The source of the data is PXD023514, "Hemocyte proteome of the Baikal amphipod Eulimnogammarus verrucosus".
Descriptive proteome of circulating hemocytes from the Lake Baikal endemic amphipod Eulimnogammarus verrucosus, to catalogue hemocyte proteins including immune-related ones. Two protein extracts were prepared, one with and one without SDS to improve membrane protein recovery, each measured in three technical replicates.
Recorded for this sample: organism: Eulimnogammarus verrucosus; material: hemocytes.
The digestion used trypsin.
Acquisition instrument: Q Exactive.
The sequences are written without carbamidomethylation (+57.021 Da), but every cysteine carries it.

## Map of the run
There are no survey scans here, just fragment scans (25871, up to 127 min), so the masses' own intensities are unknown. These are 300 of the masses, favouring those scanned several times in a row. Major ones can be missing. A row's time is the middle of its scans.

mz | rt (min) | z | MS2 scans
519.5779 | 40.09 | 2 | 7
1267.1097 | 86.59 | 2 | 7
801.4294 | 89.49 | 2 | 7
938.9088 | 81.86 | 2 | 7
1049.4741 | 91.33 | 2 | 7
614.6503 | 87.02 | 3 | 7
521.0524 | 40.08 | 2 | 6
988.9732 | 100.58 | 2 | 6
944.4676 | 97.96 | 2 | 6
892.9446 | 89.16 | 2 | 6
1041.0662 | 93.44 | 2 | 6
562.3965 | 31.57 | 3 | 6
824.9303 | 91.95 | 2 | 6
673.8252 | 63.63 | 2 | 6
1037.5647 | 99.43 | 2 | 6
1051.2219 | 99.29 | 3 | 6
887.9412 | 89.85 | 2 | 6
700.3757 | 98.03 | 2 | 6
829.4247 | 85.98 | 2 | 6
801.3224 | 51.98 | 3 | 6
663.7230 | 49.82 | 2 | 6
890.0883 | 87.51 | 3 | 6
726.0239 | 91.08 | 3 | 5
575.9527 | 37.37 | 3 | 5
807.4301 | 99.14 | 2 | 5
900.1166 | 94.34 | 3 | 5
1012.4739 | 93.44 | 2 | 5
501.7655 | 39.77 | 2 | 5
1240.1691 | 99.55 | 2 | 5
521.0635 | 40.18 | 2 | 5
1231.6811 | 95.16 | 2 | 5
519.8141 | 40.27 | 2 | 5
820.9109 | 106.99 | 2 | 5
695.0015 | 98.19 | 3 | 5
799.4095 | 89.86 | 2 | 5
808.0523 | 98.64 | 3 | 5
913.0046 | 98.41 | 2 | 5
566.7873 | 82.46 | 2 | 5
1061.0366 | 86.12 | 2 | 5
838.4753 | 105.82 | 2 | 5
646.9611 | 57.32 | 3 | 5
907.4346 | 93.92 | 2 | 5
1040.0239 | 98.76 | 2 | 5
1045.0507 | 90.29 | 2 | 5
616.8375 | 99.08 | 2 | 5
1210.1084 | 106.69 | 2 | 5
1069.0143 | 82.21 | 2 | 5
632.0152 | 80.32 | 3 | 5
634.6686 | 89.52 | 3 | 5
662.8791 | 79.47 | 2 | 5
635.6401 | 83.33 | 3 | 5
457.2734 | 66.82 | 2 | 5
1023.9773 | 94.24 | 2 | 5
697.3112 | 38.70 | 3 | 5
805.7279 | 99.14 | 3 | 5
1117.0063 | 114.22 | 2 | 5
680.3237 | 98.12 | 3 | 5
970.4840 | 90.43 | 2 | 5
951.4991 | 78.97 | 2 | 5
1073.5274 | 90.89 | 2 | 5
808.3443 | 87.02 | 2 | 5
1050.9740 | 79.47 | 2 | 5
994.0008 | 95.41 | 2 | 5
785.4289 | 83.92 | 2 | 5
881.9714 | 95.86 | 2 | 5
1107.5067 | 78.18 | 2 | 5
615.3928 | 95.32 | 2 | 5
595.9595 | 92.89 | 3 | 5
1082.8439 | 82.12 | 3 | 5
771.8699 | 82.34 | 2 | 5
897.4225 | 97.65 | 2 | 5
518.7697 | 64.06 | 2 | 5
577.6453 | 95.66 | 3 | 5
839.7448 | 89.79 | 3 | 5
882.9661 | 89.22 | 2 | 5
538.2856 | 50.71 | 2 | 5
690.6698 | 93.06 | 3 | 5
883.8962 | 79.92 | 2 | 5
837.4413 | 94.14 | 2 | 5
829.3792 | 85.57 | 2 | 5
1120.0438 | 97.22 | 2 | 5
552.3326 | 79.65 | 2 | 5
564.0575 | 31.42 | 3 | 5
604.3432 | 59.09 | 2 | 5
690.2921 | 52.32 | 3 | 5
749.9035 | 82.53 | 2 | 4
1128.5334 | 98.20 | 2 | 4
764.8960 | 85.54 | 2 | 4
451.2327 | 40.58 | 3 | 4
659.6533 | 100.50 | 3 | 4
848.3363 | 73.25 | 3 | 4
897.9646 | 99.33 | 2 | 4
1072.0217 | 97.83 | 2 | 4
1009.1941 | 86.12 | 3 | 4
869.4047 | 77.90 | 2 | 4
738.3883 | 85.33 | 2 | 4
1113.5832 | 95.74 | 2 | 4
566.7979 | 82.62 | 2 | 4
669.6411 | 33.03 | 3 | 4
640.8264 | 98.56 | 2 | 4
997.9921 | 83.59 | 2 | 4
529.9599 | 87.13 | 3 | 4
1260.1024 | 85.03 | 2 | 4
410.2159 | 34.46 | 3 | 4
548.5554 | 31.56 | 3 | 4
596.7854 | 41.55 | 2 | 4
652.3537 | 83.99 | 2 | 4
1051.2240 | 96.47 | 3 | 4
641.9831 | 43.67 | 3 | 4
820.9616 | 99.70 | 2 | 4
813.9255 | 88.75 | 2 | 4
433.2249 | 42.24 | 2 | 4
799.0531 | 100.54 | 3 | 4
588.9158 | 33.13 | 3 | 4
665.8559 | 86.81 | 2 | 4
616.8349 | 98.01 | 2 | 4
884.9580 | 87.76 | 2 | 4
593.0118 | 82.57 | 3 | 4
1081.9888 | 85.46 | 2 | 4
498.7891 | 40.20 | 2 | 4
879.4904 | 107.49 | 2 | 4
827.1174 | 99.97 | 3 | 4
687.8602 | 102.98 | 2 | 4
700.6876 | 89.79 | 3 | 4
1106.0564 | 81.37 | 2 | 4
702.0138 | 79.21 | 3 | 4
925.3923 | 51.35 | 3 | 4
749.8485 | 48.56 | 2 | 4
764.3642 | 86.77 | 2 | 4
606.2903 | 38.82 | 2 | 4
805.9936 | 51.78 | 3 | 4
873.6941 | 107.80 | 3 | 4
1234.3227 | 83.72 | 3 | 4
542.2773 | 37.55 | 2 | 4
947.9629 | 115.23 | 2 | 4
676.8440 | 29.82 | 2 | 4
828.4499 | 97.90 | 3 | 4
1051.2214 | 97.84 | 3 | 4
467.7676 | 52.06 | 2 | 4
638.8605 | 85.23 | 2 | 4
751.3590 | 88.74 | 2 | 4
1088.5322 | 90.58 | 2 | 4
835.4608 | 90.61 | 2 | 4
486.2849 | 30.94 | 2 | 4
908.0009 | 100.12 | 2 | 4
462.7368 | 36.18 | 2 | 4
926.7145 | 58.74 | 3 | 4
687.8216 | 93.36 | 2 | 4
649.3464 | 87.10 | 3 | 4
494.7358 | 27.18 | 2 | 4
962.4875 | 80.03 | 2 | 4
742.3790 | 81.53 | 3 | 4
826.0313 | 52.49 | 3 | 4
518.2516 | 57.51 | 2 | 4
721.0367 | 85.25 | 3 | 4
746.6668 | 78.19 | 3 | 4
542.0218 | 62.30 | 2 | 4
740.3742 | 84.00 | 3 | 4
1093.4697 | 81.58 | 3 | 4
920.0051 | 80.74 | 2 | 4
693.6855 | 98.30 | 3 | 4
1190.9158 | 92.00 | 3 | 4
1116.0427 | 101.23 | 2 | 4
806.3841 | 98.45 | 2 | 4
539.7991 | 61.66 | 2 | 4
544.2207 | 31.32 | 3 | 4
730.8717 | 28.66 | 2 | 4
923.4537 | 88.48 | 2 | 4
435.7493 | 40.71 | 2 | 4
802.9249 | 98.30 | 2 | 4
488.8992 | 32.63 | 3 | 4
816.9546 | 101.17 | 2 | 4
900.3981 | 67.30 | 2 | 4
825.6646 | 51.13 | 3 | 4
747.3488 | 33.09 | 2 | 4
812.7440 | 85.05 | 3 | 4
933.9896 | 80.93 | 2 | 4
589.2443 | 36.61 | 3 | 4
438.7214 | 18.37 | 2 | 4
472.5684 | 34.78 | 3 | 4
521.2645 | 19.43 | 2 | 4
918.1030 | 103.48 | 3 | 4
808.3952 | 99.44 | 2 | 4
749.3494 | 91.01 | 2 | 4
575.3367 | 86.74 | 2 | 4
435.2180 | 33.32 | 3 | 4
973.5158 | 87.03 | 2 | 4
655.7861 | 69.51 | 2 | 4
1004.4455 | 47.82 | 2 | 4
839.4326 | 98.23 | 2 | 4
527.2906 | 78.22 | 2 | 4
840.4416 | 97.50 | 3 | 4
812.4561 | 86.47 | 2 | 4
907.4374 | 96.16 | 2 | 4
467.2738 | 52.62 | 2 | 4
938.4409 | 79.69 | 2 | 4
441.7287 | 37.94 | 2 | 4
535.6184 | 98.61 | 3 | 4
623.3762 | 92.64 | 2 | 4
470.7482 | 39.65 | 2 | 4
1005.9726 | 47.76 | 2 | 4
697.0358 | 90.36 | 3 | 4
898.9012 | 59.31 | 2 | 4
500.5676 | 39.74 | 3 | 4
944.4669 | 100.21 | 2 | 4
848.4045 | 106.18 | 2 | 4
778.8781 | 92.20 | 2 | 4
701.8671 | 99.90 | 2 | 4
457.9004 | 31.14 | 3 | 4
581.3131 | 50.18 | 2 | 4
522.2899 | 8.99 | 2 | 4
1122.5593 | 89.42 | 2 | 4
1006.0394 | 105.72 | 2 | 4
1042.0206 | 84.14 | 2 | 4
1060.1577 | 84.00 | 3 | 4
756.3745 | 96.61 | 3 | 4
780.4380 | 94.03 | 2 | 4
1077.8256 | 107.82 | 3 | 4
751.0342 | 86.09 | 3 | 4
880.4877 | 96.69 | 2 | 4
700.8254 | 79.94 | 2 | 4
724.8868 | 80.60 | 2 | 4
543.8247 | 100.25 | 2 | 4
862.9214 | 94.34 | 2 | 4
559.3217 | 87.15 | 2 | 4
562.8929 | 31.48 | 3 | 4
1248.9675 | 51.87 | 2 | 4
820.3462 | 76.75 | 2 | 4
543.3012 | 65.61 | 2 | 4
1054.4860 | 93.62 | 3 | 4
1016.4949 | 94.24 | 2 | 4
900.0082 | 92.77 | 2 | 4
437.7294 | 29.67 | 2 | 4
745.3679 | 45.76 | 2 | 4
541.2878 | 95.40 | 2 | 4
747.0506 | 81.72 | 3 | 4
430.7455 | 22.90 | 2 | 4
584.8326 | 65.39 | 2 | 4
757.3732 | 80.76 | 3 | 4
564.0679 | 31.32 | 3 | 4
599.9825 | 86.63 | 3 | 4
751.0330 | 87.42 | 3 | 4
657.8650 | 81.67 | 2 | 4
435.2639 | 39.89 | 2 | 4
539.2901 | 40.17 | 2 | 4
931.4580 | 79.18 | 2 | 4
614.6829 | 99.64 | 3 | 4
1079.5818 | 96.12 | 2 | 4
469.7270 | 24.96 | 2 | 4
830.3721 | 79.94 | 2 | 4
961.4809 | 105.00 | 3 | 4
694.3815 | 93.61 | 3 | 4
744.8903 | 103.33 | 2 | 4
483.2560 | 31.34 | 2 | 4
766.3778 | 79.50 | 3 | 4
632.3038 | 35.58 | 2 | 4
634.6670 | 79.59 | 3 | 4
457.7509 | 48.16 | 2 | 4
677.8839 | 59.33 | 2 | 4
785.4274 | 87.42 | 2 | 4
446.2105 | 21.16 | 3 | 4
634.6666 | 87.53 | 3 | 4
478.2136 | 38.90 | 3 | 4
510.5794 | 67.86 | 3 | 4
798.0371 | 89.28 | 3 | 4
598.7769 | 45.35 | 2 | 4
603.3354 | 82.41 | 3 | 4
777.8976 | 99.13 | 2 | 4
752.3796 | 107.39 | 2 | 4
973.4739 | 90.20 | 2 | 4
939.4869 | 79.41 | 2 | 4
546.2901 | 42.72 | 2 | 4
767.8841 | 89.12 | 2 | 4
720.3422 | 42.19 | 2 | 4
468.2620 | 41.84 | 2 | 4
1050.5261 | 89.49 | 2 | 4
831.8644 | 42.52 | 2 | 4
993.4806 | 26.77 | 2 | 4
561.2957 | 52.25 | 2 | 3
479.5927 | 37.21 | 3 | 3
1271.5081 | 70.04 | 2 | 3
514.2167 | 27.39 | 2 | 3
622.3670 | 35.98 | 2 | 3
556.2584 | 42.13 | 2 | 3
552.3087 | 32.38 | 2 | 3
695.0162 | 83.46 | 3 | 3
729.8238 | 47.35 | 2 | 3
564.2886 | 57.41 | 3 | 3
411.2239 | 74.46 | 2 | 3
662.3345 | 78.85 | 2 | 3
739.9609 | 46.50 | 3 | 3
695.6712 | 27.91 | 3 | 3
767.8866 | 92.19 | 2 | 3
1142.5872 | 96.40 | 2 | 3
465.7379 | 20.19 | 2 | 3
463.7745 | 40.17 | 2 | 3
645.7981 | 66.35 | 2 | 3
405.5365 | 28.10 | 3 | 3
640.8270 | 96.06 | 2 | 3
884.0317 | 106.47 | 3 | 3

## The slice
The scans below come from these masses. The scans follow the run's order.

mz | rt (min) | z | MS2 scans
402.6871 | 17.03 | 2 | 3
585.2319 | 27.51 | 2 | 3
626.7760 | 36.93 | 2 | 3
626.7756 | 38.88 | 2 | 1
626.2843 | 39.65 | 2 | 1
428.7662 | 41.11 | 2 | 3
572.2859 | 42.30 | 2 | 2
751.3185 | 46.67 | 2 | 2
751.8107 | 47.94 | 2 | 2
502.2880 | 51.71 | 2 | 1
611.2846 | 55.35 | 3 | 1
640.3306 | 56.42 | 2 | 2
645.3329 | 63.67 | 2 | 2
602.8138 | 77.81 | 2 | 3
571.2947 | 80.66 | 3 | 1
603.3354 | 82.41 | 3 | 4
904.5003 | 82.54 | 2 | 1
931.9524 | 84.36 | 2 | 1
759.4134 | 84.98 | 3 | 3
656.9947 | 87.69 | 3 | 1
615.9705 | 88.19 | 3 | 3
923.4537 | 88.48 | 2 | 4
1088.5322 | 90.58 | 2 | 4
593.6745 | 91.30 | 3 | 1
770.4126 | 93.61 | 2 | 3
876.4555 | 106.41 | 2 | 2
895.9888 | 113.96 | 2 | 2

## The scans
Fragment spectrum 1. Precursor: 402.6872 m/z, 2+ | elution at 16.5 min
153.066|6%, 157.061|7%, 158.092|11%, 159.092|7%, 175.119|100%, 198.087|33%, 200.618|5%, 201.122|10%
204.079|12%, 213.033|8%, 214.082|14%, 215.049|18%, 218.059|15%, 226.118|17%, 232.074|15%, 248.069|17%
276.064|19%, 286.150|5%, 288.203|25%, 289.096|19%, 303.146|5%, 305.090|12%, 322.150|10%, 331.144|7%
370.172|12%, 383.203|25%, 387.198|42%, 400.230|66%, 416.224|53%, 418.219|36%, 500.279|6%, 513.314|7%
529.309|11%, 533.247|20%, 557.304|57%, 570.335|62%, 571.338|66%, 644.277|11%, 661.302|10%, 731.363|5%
Peptide matches:
1. SCGIPDR (confidence 50%)
Fragment matches:
y1-NH3	158.092
y1	175.119
b2	248.069
b3	305.090
CGI internal	331.144
y3-NH3	370.172
y3	387.198
y4	500.279
y5	557.304

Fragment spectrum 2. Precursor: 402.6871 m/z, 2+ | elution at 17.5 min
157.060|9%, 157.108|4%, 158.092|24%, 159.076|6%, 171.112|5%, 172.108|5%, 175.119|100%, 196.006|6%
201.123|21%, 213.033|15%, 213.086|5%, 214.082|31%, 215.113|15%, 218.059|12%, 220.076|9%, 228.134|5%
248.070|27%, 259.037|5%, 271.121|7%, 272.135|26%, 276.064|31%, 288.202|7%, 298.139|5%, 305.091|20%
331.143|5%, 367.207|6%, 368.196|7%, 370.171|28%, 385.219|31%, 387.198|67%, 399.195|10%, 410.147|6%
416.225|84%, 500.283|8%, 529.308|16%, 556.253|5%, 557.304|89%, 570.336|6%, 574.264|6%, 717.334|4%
Peptide matches:
1. SCGIPDR (confidence 85%)
Fragment matches:
y1-H2O	157.108
y1-NH3	158.092
GI internal	171.112
y1	175.119
PD internal	213.086
CG internal	218.059
a2	220.076
b2	248.070
y2-H2O	272.135
b3	305.091
CGI internal	331.143
y3-NH3	370.171
y3	387.198
y4	500.283
y5	557.304
y6	717.334

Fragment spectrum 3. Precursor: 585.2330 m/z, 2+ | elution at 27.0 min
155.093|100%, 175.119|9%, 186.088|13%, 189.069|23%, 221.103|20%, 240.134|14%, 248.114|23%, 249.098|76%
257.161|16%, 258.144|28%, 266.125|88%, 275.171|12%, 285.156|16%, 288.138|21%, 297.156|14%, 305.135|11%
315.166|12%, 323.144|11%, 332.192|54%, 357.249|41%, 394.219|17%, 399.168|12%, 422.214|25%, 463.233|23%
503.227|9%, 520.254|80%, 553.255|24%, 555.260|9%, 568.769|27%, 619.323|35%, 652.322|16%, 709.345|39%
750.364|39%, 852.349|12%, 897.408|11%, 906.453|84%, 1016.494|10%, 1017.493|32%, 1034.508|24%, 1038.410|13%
Peptide matches:
1. MGESDDCISR (confidence 90%)
Fragment matches:
y1	175.119
b2	189.069
y7	852.349
y9	1038.410

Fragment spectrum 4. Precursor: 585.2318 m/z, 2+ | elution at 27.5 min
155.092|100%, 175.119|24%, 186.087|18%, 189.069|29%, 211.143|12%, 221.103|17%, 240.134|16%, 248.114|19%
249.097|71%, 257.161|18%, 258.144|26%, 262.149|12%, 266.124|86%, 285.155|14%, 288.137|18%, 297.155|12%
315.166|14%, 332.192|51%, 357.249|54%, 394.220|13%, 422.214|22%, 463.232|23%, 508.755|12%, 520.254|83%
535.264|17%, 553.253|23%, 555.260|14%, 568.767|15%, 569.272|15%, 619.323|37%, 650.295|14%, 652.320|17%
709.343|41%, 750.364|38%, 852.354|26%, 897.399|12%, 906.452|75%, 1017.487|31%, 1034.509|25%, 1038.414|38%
Same precursor as scan 3. Shared peaks include that scan's b2, y1, y7 and y9.
Peptide matches:
1. MGESDDCISR (confidence 90%)
Fragment matches:
y1	175.119
b2	189.069
y2	262.149
y4	535.264
y5	650.295
y7	852.354
y9	1038.414

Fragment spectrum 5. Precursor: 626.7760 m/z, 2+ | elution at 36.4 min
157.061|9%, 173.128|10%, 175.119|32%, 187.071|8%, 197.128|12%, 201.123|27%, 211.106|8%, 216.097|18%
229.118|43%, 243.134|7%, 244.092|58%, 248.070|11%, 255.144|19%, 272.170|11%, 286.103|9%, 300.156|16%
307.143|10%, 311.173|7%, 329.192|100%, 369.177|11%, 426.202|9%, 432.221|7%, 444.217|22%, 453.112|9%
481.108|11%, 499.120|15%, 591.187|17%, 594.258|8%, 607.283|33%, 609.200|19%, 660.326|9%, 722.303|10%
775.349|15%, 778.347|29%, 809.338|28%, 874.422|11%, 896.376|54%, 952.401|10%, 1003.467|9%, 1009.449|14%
Peptide matches:
1. GGELSSDYN[+0.9840]GPR (confidence 99%)
Fragment matches:
LS-CO internal	173.128
y1	175.119
GE internal	187.071
LS internal	201.123
a3	216.097
EL internal	243.134
b3	244.092
y2-NH3	255.144
y2	272.170
GEL internal	300.156
y3	329.192
b5-H2O	426.202
b5	444.217
y5	607.283
y6	722.303
b8	809.338
y8	896.376
y9	1009.449

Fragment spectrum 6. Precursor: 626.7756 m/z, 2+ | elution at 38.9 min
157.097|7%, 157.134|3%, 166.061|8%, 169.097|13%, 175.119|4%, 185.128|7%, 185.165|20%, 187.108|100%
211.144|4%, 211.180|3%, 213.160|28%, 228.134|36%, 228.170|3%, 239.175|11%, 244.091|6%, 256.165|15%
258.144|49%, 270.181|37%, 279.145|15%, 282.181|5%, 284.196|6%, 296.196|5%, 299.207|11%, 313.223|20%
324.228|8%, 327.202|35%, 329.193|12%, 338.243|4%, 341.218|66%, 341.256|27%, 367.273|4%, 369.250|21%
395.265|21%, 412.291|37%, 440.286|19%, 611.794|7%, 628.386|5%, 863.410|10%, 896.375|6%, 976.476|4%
Peptide matches: not identified

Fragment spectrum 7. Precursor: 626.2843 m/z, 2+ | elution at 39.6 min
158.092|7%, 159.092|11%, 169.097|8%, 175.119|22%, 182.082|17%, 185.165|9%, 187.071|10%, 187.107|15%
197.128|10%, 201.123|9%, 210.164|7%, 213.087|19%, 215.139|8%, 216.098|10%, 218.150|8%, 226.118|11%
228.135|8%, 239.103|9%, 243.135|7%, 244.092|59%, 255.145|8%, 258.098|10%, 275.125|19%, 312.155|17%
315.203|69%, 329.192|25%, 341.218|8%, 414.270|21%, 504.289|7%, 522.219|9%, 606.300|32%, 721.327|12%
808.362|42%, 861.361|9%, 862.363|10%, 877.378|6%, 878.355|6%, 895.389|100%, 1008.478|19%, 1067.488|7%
Compared with scan 5, this peptide measures about 0.98 Da lighter. Recurring here: that scan's b3, y1 and y3. Moved by the same mass: scan 5's y5 to 606.300, y6 to 721.327, y8 to 895.389, y9 to 1008.478.
Peptide matches:
1. GGELSSDYNGPR (confidence 99%)
Fragment matches:
y1-NH3	158.092
y1	175.119
GE internal	187.071
LS internal	201.123
EL-CO internal	215.139
a3	216.098
EL internal	243.135
b3	244.092
y2-NH3	255.145
y3	329.192
y5	606.300
y6	721.327
y7	808.362
y8-H2O	877.378
y8-NH3	878.355
y8	895.389
y9	1008.478

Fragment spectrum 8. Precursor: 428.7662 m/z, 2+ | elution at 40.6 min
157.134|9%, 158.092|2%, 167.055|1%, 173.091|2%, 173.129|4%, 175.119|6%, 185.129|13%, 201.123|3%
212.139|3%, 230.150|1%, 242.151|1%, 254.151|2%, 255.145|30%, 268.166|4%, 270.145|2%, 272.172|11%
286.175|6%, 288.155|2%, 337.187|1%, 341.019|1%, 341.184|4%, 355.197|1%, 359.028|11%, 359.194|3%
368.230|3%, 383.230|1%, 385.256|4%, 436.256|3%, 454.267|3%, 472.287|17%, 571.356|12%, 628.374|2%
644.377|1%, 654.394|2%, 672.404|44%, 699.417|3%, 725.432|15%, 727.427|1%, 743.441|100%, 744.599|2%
Peptide matches:
1. LATVSLPR (confidence 99%)
Fragment matches:
a2	157.134
y1-NH3	158.092
AT internal	173.091
TV-CO internal	173.129
y1	175.119
b2	185.129
TV internal	201.123
y2-NH3	255.145
b3-H2O	268.166
TVS-H2O internal	270.145
y2	272.172
b3	286.175
TVS internal	288.155
ATVS internal	359.194
y3-NH3	368.230
y3	385.256
b5-H2O	454.267
y4	472.287
y5	571.356
y6-H2O	654.394
y6	672.404
y7-H2O	725.432
y7	743.441

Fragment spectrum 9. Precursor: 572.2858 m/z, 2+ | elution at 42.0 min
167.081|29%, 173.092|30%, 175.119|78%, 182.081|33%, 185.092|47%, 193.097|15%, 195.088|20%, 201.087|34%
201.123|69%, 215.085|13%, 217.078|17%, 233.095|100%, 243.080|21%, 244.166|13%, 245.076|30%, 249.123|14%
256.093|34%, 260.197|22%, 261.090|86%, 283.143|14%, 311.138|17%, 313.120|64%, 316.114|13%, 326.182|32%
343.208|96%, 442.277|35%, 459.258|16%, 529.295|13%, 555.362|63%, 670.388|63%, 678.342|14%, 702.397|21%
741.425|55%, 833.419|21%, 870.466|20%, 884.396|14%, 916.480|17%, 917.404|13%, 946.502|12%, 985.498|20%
Peptide matches:
1. GTDEADLVPAR (confidence 99%)
Fragment matches:
y1	175.119
b3-H2O	256.093
DEA internal	316.114
y3-NH3	326.182
y3	343.208
y4	442.277
y5	555.362
y6	670.388
y7	741.425
y8	870.466
y9	985.498

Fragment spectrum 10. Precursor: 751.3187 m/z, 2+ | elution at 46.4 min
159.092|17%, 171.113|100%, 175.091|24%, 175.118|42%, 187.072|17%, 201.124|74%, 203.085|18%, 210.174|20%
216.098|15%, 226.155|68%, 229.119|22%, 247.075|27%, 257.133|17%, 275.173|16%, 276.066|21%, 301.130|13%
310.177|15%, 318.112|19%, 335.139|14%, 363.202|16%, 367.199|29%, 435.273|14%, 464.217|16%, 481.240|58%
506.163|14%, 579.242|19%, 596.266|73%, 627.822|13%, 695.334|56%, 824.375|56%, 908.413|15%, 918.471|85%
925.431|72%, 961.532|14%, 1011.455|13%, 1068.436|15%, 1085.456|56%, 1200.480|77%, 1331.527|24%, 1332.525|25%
Peptide matches:
1. VAMDCTEVDNGYK (confidence 99%)
Fragment matches:
b2	171.113
AM-CO internal	175.091
EV-CO internal	201.124
AM internal	203.085
EV internal	229.119
MD internal	247.075
DC internal	276.066
y2	310.177
AMD internal	318.112
y3	367.199
y4-NH3	464.217
y4	481.240
y5-NH3	579.242
y5	596.266
y6	695.334
y7	824.375
y8	925.431
y9-NH3	1068.436
y9	1085.456
y10	1200.480
y11	1331.527
y11 M+1	1332.525

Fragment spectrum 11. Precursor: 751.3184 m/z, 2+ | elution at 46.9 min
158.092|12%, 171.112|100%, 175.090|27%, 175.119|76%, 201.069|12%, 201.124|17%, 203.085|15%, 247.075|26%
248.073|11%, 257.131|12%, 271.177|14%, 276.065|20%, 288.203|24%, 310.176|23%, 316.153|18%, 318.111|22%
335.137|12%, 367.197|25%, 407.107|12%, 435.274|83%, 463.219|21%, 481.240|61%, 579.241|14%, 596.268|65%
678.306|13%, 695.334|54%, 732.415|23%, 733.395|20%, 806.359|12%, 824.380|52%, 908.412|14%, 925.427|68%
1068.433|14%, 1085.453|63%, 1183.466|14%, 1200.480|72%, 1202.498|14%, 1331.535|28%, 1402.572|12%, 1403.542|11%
Same precursor as scan 10. The peaks in common include that scan's y4, y5, y6, y7, y8, y9, y10 and y11.
Peptide matches:
1. VAMDCTEVDNGYK (confidence 99%)
Fragment matches:
b2	171.112
AM-CO internal	175.090
AM internal	203.085
MD internal	247.075
DC internal	276.065
y2	310.176
AMD internal	318.111
NGY internal	335.137
y3	367.197
MDC internal	407.107
y8 2+	463.219
y4	481.240
y5-NH3	579.241
y5	596.268
y6-NH3	678.306
y6	695.334
y7-H2O	806.359
y7	824.380
y8	925.427
y9-NH3	1068.433
y9	1085.453
y10-NH3	1183.466
y10	1200.480
y11	1331.535
y12	1402.572

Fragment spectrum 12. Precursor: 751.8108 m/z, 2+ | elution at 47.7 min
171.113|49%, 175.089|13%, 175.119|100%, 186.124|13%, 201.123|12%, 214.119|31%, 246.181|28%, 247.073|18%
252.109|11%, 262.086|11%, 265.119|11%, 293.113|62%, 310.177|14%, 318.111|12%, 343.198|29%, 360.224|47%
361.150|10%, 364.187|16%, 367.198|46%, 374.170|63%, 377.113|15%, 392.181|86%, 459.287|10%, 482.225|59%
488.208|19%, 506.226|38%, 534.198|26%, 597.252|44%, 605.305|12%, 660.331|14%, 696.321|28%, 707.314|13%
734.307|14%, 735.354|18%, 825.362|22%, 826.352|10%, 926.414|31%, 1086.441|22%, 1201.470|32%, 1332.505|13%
Relative to scan 10, the neutral mass is about 0.98 Da heavier. Shared peaks include that scan's b2, y2 and y3. Moved by the same mass: that scan's y4 to 482.225, y5 to 597.252, y6 to 696.321, y7 to 825.362, y8 to 926.414.
Peptide matches:
1. VAMDCTEVDN[+0.9840]GYK (confidence 99%)
Fragment matches:
b2	171.113
y2	310.177
AMD internal	318.111
y3	367.198
DCT internal	377.113
y4	482.225
y5	597.252
y6	696.321
y7	825.362
y8	926.414
y9	1086.441
y10	1201.470
y11	1332.505

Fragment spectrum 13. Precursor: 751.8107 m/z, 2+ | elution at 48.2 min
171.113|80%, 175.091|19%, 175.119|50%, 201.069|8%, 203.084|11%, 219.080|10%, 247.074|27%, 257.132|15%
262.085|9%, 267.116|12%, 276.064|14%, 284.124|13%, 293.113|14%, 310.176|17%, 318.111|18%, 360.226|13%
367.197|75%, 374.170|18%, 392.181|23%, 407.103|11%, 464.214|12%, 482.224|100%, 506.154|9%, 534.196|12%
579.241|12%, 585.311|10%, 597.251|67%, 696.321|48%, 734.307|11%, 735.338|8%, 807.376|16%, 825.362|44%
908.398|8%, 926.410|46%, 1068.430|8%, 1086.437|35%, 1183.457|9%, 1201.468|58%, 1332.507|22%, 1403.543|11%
The same precursor as scan 12. Recurring here: that scan's y4, y5, y6, y7, y8, y9, y10 and y11.
Peptide matches:
1. VAMDCTEVDN[+0.9840]GYK (confidence 99%)
Fragment matches:
b2	171.113
AM-CO internal	175.091
AM internal	203.084
MD-CO internal	219.080
MD internal	247.074
CT internal	262.085
DC internal	276.064
y2	310.176
AMD internal	318.111
y3	367.197
MDC internal	407.103
y4-H2O	464.214
y4	482.224
DCTE internal	506.154
y5-H2O	579.241
y5	597.251
y6	696.321
y7	825.362
y8-H2O	908.398
y8	926.410
y9-H2O	1068.430
y9	1086.437
y10-H2O	1183.457
y10	1201.468
y11	1332.507
y12	1403.543

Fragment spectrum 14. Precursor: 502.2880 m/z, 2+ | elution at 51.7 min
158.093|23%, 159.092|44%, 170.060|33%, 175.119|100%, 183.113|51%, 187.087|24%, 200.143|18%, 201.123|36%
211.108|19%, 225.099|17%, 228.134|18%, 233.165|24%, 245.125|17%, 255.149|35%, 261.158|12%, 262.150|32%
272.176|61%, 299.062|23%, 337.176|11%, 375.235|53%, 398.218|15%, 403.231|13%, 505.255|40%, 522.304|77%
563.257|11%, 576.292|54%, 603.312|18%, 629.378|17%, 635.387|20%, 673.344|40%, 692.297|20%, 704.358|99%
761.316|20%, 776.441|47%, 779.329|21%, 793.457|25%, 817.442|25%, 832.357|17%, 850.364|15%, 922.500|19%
Peptide matches:
1. VQFNVIQR (confidence 50%)
Fragment matches:
y1-NH3	158.093
y1	175.119
a2	200.143
b2-NH3	211.108
b2	228.134
y5	629.378
y6	776.441

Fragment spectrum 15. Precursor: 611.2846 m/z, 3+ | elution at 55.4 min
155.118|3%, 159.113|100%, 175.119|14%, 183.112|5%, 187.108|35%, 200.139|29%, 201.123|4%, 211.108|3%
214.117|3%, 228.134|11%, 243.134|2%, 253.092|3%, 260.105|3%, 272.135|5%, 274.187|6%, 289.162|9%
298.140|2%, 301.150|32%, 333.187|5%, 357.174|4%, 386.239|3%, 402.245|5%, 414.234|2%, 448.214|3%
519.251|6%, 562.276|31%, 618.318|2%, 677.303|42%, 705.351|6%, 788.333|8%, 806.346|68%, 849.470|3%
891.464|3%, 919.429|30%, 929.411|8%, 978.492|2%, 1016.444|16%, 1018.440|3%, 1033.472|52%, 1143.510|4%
Peptide matches:
1. VCWVGHDSSVSVADASR (confidence 90%)
Fragment matches:
y1	175.119
b2	260.105
y6-NH3 2+	301.150
y3	333.187
y4	448.214
y5	519.251
y6	618.318
y7	705.351
y10	978.492

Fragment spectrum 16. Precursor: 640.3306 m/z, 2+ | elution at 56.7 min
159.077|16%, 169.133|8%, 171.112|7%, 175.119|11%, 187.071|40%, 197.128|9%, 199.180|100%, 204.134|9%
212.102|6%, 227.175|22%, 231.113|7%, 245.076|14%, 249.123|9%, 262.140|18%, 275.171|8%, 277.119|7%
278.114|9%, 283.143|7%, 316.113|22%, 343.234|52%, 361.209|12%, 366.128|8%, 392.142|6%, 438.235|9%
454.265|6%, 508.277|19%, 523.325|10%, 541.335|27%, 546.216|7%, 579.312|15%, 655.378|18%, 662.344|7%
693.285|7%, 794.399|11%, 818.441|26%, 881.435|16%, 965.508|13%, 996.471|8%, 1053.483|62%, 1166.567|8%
Peptide matches:
1. LLGDSSQAFVDK (confidence 99%)
Fragment matches:
LG internal	171.112
a2	199.180
b2	227.175
y2	262.140
y3	361.209
y4	508.277
y5	579.312
y7	794.399
y8	881.435
y9	996.471
y10	1053.483
y11	1166.567

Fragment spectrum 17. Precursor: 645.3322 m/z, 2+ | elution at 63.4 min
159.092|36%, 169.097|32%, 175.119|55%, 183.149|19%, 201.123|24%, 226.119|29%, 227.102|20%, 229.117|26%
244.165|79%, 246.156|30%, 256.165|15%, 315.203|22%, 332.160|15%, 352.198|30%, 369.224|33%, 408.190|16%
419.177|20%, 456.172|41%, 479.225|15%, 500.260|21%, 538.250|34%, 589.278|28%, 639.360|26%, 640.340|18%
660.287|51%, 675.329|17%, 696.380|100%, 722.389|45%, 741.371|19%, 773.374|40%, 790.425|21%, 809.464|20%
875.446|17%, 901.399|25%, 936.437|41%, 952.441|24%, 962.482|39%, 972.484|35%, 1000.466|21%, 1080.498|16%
Peptide matches:
1. IDVSTVEIEER (confidence 90%)
Fragment matches:
y1	175.119
a2	201.123
b2	229.117
y5	675.329
y7	875.446
y8	962.482

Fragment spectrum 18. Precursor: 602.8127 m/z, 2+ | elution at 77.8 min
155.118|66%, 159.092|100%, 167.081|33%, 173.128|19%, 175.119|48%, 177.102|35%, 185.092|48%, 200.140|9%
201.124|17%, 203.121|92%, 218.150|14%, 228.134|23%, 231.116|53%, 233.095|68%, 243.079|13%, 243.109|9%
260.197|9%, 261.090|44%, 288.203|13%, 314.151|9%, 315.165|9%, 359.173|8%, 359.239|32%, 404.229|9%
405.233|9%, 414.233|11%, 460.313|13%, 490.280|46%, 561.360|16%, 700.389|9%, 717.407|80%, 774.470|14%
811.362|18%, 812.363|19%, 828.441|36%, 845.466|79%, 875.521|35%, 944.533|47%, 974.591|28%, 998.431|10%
Peptide matches:
1. EMVQNLMALR (confidence 99%)
Fragment matches:
y1	175.119
VQ-CO internal	200.140
MV-CO internal	203.121
VQ internal	228.134
MV internal	231.116
a2	233.095
b2-H2O	243.079
QN internal	243.109
b2	261.090
y2	288.203
MVQ internal	359.173
y3	359.239
y4	490.280
y6	717.407
y7-NH3	828.441
y7	845.466
y8	944.533

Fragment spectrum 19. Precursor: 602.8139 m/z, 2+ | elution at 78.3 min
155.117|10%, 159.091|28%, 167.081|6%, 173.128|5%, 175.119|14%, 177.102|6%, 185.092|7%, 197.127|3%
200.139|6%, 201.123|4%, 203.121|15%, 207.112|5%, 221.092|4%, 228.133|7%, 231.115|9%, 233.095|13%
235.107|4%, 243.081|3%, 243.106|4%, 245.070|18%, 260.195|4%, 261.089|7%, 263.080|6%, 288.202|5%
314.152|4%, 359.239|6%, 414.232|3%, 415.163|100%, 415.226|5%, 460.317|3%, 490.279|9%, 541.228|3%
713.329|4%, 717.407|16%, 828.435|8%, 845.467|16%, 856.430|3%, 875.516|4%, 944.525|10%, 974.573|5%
Same precursor as scan 18. The peaks in common include that scan's b2, y1, y2, y3, y4, y6, y7 and y8.
Peptide matches:
1. EMVQNLMALR (confidence 99%)
Fragment matches:
y1	175.119
a2	233.095
b2-H2O	243.081
b2	261.089
y2	288.202
y3	359.239
y4	490.279
y6	717.407
y7-NH3	828.435
y7	845.467
y8	944.525

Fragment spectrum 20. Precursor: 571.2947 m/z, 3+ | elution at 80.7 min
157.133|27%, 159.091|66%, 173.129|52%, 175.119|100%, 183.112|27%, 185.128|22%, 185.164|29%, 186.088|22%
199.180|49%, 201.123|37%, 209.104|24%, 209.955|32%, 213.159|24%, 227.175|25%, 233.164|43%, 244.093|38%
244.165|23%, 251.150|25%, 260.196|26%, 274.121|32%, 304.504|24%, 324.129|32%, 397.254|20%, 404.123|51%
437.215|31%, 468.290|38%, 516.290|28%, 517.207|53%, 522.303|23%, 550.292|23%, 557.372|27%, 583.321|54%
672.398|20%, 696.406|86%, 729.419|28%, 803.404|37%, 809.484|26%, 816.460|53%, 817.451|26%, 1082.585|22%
Peptide matches:
1. ICDQISDAILDAHLK (confidence 99%)
Fragment matches:
y2	260.196
b2	274.121
DAH internal	324.129
y3	397.254
CDQ internal	404.123
LDAH internal	437.215
y4	468.290
b4	517.207
y5	583.321
y6	696.406
y7	809.484
y10	1082.585

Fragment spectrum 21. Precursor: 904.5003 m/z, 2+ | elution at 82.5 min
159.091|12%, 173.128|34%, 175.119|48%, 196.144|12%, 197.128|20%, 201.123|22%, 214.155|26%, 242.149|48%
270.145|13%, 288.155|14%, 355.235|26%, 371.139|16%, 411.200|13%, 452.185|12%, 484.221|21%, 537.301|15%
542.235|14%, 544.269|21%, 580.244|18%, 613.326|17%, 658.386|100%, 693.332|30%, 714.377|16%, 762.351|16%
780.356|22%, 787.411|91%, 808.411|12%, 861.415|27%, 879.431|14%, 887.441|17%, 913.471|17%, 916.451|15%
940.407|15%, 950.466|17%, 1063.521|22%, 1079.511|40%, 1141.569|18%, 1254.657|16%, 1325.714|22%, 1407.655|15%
Peptide matches:
1. QLLQALDLAQTHLESK (confidence 99%)
Fragment matches:
a2	214.155
b2	242.149
b3	355.235
b5-NH3	537.301
y5	613.326
y6	714.377
y8	913.471
y10	1141.569
y11	1254.657
y12	1325.714

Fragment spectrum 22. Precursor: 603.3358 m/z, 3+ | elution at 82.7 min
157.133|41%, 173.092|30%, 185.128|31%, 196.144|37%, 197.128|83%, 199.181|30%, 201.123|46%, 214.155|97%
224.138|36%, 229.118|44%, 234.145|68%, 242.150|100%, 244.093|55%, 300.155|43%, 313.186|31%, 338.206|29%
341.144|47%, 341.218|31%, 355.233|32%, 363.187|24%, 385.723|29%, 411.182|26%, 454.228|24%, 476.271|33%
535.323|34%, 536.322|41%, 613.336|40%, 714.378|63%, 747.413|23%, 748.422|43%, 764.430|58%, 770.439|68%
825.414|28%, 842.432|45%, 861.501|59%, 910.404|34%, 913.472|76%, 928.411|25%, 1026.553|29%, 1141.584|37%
The same neutral mass as scan 21, in a different charge state and at about the same time. Recurring here: that scan's b2, b3, y6, y8 and y10.
Peptide matches:
1. QLLQALDLAQTHLESK (confidence 99%)
Fragment matches:
AL-CO internal	157.133
y3-H2O 2+	173.092
AL internal	185.128
LD-CO internal	201.123
a2	214.155
b2-H2O	224.138
LD internal	229.118
y2	234.145
b2	242.150
ALD internal	300.155
LQA internal	313.186
b3-NH3	338.206
b3	355.233
y3	363.187
y4	476.271
b5-H2O	536.322
y6	714.378
b7-H2O	764.430
y7-NH3	825.414
y7	842.432
y8	913.472
y9	1026.553
y10	1141.584

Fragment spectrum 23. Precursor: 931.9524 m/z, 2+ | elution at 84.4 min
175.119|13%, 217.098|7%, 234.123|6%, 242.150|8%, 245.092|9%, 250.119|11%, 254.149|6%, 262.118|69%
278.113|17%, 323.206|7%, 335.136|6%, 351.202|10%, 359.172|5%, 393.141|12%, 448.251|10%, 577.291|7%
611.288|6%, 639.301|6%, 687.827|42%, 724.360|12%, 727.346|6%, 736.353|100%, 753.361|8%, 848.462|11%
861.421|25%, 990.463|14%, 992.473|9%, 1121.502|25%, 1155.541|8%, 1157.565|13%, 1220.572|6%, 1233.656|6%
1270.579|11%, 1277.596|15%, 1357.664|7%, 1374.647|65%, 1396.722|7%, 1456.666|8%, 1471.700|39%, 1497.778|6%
Peptide matches:
1. FNLP[+15.9949]PGVMEHFETATR picked at isotope +1 (confidence 95%)
Fragment matches:
y1	175.119
a2	234.123
b2-NH3	245.092
PGV internal	254.149
b2	262.118
y4	448.251
y5	577.291
y11 2+	639.301
y12 2+	687.827
y6	724.360
y7	861.421
y8	990.463
y9	1121.502
y10	1220.572
y11	1277.596
y12	1374.647

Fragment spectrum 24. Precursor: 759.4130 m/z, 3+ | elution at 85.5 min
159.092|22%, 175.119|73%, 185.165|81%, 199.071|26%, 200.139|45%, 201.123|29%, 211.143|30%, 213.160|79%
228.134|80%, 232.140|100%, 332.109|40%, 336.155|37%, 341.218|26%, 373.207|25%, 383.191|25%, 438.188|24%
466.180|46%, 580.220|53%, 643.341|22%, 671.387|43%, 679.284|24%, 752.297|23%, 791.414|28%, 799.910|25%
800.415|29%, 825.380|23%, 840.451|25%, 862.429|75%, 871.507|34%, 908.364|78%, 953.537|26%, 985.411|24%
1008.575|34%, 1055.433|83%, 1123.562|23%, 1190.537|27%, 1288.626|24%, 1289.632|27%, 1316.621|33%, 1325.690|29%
Peptide matches:
1. VLLNLPDSVTTDHISPAGSIAR (confidence 90%)
Fragment matches:
y1	175.119
a2	185.165
b2	213.160
LLN internal	341.218
y7	671.387
y17 2+	862.429
y9	871.507
y10	1008.575
y13	1325.690

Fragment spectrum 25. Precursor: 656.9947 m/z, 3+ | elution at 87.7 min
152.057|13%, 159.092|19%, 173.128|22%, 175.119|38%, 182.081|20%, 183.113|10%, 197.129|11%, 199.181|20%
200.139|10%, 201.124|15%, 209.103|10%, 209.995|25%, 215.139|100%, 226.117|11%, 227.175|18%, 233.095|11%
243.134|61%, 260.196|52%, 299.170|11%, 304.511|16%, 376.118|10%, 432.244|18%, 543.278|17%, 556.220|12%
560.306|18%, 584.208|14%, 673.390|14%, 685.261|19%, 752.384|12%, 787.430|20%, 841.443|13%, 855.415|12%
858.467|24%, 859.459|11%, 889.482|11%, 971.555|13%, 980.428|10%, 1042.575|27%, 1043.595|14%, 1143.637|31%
Peptide matches:
1. IEMEDAHTALANLQGDLK (confidence 99%)
Fragment matches:
AH internal	209.103
a2	215.139
b2	243.134
y2	260.196
LAN internal	299.170
MED internal	376.118
y4	432.244
y5-NH3	543.278
y5	560.306
y6	673.390
y7	787.430
y8-NH3	841.443
y16-NH3 2+	855.415
y8	858.467
y9	971.555
y11	1143.637

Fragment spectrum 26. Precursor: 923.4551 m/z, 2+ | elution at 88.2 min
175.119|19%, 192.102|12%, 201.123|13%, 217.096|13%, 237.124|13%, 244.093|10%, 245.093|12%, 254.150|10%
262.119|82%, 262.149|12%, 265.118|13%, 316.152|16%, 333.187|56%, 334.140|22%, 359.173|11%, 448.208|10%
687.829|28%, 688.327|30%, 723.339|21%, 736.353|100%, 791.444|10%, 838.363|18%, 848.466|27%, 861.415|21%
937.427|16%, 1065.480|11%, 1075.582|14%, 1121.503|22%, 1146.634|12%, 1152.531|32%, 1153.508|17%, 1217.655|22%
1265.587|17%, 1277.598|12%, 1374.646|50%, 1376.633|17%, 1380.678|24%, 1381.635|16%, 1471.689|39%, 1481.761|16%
Peptide matches:
1. FNLPPGVMEHFETATR (confidence 90%)
Fragment matches:
y1	175.119
b2-NH3	245.093
PGV internal	254.150
b2	262.119
y12 2+	687.829
y12 2+ M+1	688.327
y13 2+	736.353
y7	861.415
y9	1121.503
y11	1277.598
y12	1374.646
b12-NH3	1381.635
y13	1471.689

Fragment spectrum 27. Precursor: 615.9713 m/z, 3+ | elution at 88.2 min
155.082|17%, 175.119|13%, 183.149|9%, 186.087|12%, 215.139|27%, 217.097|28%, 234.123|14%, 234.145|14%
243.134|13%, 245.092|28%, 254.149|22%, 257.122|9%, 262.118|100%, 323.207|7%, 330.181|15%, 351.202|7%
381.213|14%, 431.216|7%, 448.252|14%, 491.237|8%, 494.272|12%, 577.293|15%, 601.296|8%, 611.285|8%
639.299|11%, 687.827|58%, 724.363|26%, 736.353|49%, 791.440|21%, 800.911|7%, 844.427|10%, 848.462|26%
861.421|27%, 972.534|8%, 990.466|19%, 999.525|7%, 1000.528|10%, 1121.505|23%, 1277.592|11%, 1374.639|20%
Same neutral mass as scan 26, in a different charge state and at about the same time. Recurring here: scan 26's b2, y1, y7, y9, y11, y12, y12 2+ and y13 2+.
Peptide matches:
1. FNLPPGVMEHFETATR (confidence 99%)
Fragment matches:
PG internal	155.082
y1	175.119
a2	234.123
b2-NH3	245.092
PGV internal	254.149
b2	262.118
y3-NH3	330.181
PPGV internal	351.202
y7 2+	431.216
y4	448.252
y13 3+	491.237
y5	577.293
PPGVME internal	611.285
y11 2+	639.299
y12 2+	687.827
y6	724.363
y13 2+	736.353
y7	861.421
y8	990.466
y9	1121.505
y11	1277.592
y12	1374.639

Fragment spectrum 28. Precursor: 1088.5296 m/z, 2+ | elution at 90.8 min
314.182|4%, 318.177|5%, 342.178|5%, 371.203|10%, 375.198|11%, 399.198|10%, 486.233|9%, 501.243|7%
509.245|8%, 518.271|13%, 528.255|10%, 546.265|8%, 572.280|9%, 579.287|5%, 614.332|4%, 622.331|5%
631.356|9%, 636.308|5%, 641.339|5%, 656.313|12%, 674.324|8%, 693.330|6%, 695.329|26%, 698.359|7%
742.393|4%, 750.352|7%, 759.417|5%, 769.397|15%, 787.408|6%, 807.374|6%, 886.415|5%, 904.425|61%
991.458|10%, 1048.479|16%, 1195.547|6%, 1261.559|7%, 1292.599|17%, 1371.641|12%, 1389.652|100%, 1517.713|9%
Peptide matches: not identified

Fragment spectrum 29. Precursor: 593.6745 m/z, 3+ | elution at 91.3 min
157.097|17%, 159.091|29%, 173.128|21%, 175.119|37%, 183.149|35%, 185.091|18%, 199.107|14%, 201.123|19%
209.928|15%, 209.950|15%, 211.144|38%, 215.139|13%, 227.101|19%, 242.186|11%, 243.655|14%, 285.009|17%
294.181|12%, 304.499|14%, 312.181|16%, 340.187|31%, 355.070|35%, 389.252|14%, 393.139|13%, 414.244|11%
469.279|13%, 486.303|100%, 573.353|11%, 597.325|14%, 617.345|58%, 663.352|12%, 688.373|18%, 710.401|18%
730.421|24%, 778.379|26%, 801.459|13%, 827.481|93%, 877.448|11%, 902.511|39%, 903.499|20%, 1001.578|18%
Peptide matches:
1. LKEPELLEPLMPTIR (confidence 99%)
Fragment matches:
y1	175.119
PL-CO internal	183.149
PT internal	199.107
PL internal	211.144
TI internal	215.139
EP internal	227.101
b2	242.186
y4 2+	243.655
PEL internal	340.187
y3	389.252
y7 2+	414.244
y4-NH3	469.279
y4	486.303
b5	597.325
y5	617.345
b6	710.401
y6	730.421
y7	827.481

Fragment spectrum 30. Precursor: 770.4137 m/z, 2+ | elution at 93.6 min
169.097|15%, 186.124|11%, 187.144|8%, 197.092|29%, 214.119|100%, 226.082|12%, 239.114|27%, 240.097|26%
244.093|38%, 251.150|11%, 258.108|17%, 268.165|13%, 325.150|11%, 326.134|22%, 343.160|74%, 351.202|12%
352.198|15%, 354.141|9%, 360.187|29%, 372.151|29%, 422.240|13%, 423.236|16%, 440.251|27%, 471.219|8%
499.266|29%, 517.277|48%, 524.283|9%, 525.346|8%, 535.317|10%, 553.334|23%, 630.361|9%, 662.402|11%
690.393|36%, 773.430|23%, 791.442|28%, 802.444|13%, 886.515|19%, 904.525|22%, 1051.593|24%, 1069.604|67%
Peptide matches:
1. VNEQPGLTAIHTLF (confidence 90%)
Fragment matches:
a2	186.124
b2-NH3	197.092
b2	214.119
NE-H2O internal	226.082
HT internal	239.114
EQ-H2O internal	240.097
NE internal	244.093
IH internal	251.150
EQ internal	258.108
PGL internal	268.165
b3-H2O	325.150
b3-NH3	326.134
b3	343.160
IHT internal	352.198
NEQ-H2O internal	354.141
NEQ internal	372.151
TAIH internal	423.236
PGLTA internal	440.251
b4	471.219
y4-H2O	499.266
y4	517.277
PGLTAI internal	553.334
y5	630.361
y7	802.444
y10-H2O	1051.593
y10	1069.604

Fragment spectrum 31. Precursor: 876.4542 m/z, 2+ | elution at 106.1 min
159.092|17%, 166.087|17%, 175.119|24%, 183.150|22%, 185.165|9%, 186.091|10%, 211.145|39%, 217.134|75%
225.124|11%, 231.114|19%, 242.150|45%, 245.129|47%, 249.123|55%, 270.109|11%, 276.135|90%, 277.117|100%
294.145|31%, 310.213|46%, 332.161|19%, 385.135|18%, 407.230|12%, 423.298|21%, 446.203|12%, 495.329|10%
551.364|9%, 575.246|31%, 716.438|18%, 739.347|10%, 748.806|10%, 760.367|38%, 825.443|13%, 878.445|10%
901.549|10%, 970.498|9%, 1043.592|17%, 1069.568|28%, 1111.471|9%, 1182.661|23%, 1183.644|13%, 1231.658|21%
Peptide matches:
1. FEPFSNEGKPLVIQF (confidence 99%)
Fragment matches:
y1	166.087
a2	249.123
y2-H2O	276.135
b2	277.117
y2	294.145
PLV internal	310.213
PFS internal	332.161
y3	407.230
PLVI internal	423.298
PFSN internal	446.203
PFSNE internal	575.246
y6	716.438
y8	901.549
y11	1231.658

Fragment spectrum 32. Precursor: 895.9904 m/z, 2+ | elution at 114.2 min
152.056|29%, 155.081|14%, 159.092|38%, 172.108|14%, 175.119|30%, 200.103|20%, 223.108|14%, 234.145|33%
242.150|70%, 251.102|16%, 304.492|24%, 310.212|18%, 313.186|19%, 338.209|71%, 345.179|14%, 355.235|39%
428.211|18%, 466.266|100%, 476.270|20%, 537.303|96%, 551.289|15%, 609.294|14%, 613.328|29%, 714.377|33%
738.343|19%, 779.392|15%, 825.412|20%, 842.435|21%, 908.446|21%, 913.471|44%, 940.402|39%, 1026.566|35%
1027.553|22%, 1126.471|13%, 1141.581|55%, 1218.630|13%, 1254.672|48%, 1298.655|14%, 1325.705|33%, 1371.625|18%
Against scan 22, the neutral mass is about 17.02 Da lighter. Recurring here: that scan's y2, y4, y6, y7, y8, y9 and y10. Shifted by that mass: that scan's b3 to 338.209.
Peptide matches:
1. [-17.0265]-QLLQALDLAQTHLESK (confidence 99%)
Fragment matches:
QA-CO internal	172.108
QA internal	200.103
y2	234.145
LQ internal	242.150
a3	310.212
LQA internal	313.186
b3	338.209
y3-H2O	345.179
LLQ internal	355.235
QALD internal	428.211
b4	466.266
y4	476.270
b5	537.303
y5	613.328
y6	714.377
y7-NH3	825.412
y7	842.435
y8	913.471
y9	1026.566
y10	1141.581
y11	1254.672
y12	1325.705

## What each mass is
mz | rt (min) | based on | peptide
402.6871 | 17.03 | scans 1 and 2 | SCGIPDR
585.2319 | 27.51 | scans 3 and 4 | MGESDDCISR
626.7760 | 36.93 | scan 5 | GGELSSDYN[+0.9840]GPR
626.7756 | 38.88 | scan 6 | unassigned
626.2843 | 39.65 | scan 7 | GGELSSDYNGPR
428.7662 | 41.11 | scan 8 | LATVSLPR
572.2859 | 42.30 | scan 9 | GTDEADLVPAR
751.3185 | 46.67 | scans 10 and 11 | VAMDCTEVDNGYK
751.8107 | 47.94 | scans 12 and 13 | VAMDCTEVDN[+0.9840]GYK
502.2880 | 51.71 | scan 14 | VQFNVIQR (uncertain)
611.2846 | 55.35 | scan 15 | VCWVGHDSSVSVADASR
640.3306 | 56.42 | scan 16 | LLGDSSQAFVDK
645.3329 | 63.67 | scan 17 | IDVSTVEIEER
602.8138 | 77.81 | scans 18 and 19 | EMVQNLMALR
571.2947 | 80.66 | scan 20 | ICDQISDAILDAHLK
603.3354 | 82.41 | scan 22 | QLLQALDLAQTHLESK
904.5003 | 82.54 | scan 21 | QLLQALDLAQTHLESK
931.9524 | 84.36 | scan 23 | FNLP[+15.9949]PGVMEHFETATR picked at isotope +1
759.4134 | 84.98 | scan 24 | VLLNLPDSVTTDHISPAGSIAR
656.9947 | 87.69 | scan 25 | IEMEDAHTALANLQGDLK
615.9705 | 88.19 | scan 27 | FNLPPGVMEHFETATR
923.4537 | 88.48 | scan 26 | FNLPPGVMEHFETATR
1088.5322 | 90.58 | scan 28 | unassigned
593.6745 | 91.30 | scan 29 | LKEPELLEPLMPTIR
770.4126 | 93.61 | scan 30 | VNEQPGLTAIHTLF
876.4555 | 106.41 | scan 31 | FEPFSNEGKPLVIQF
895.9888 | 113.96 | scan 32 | [-17.0265]-QLLQALDLAQTHLESK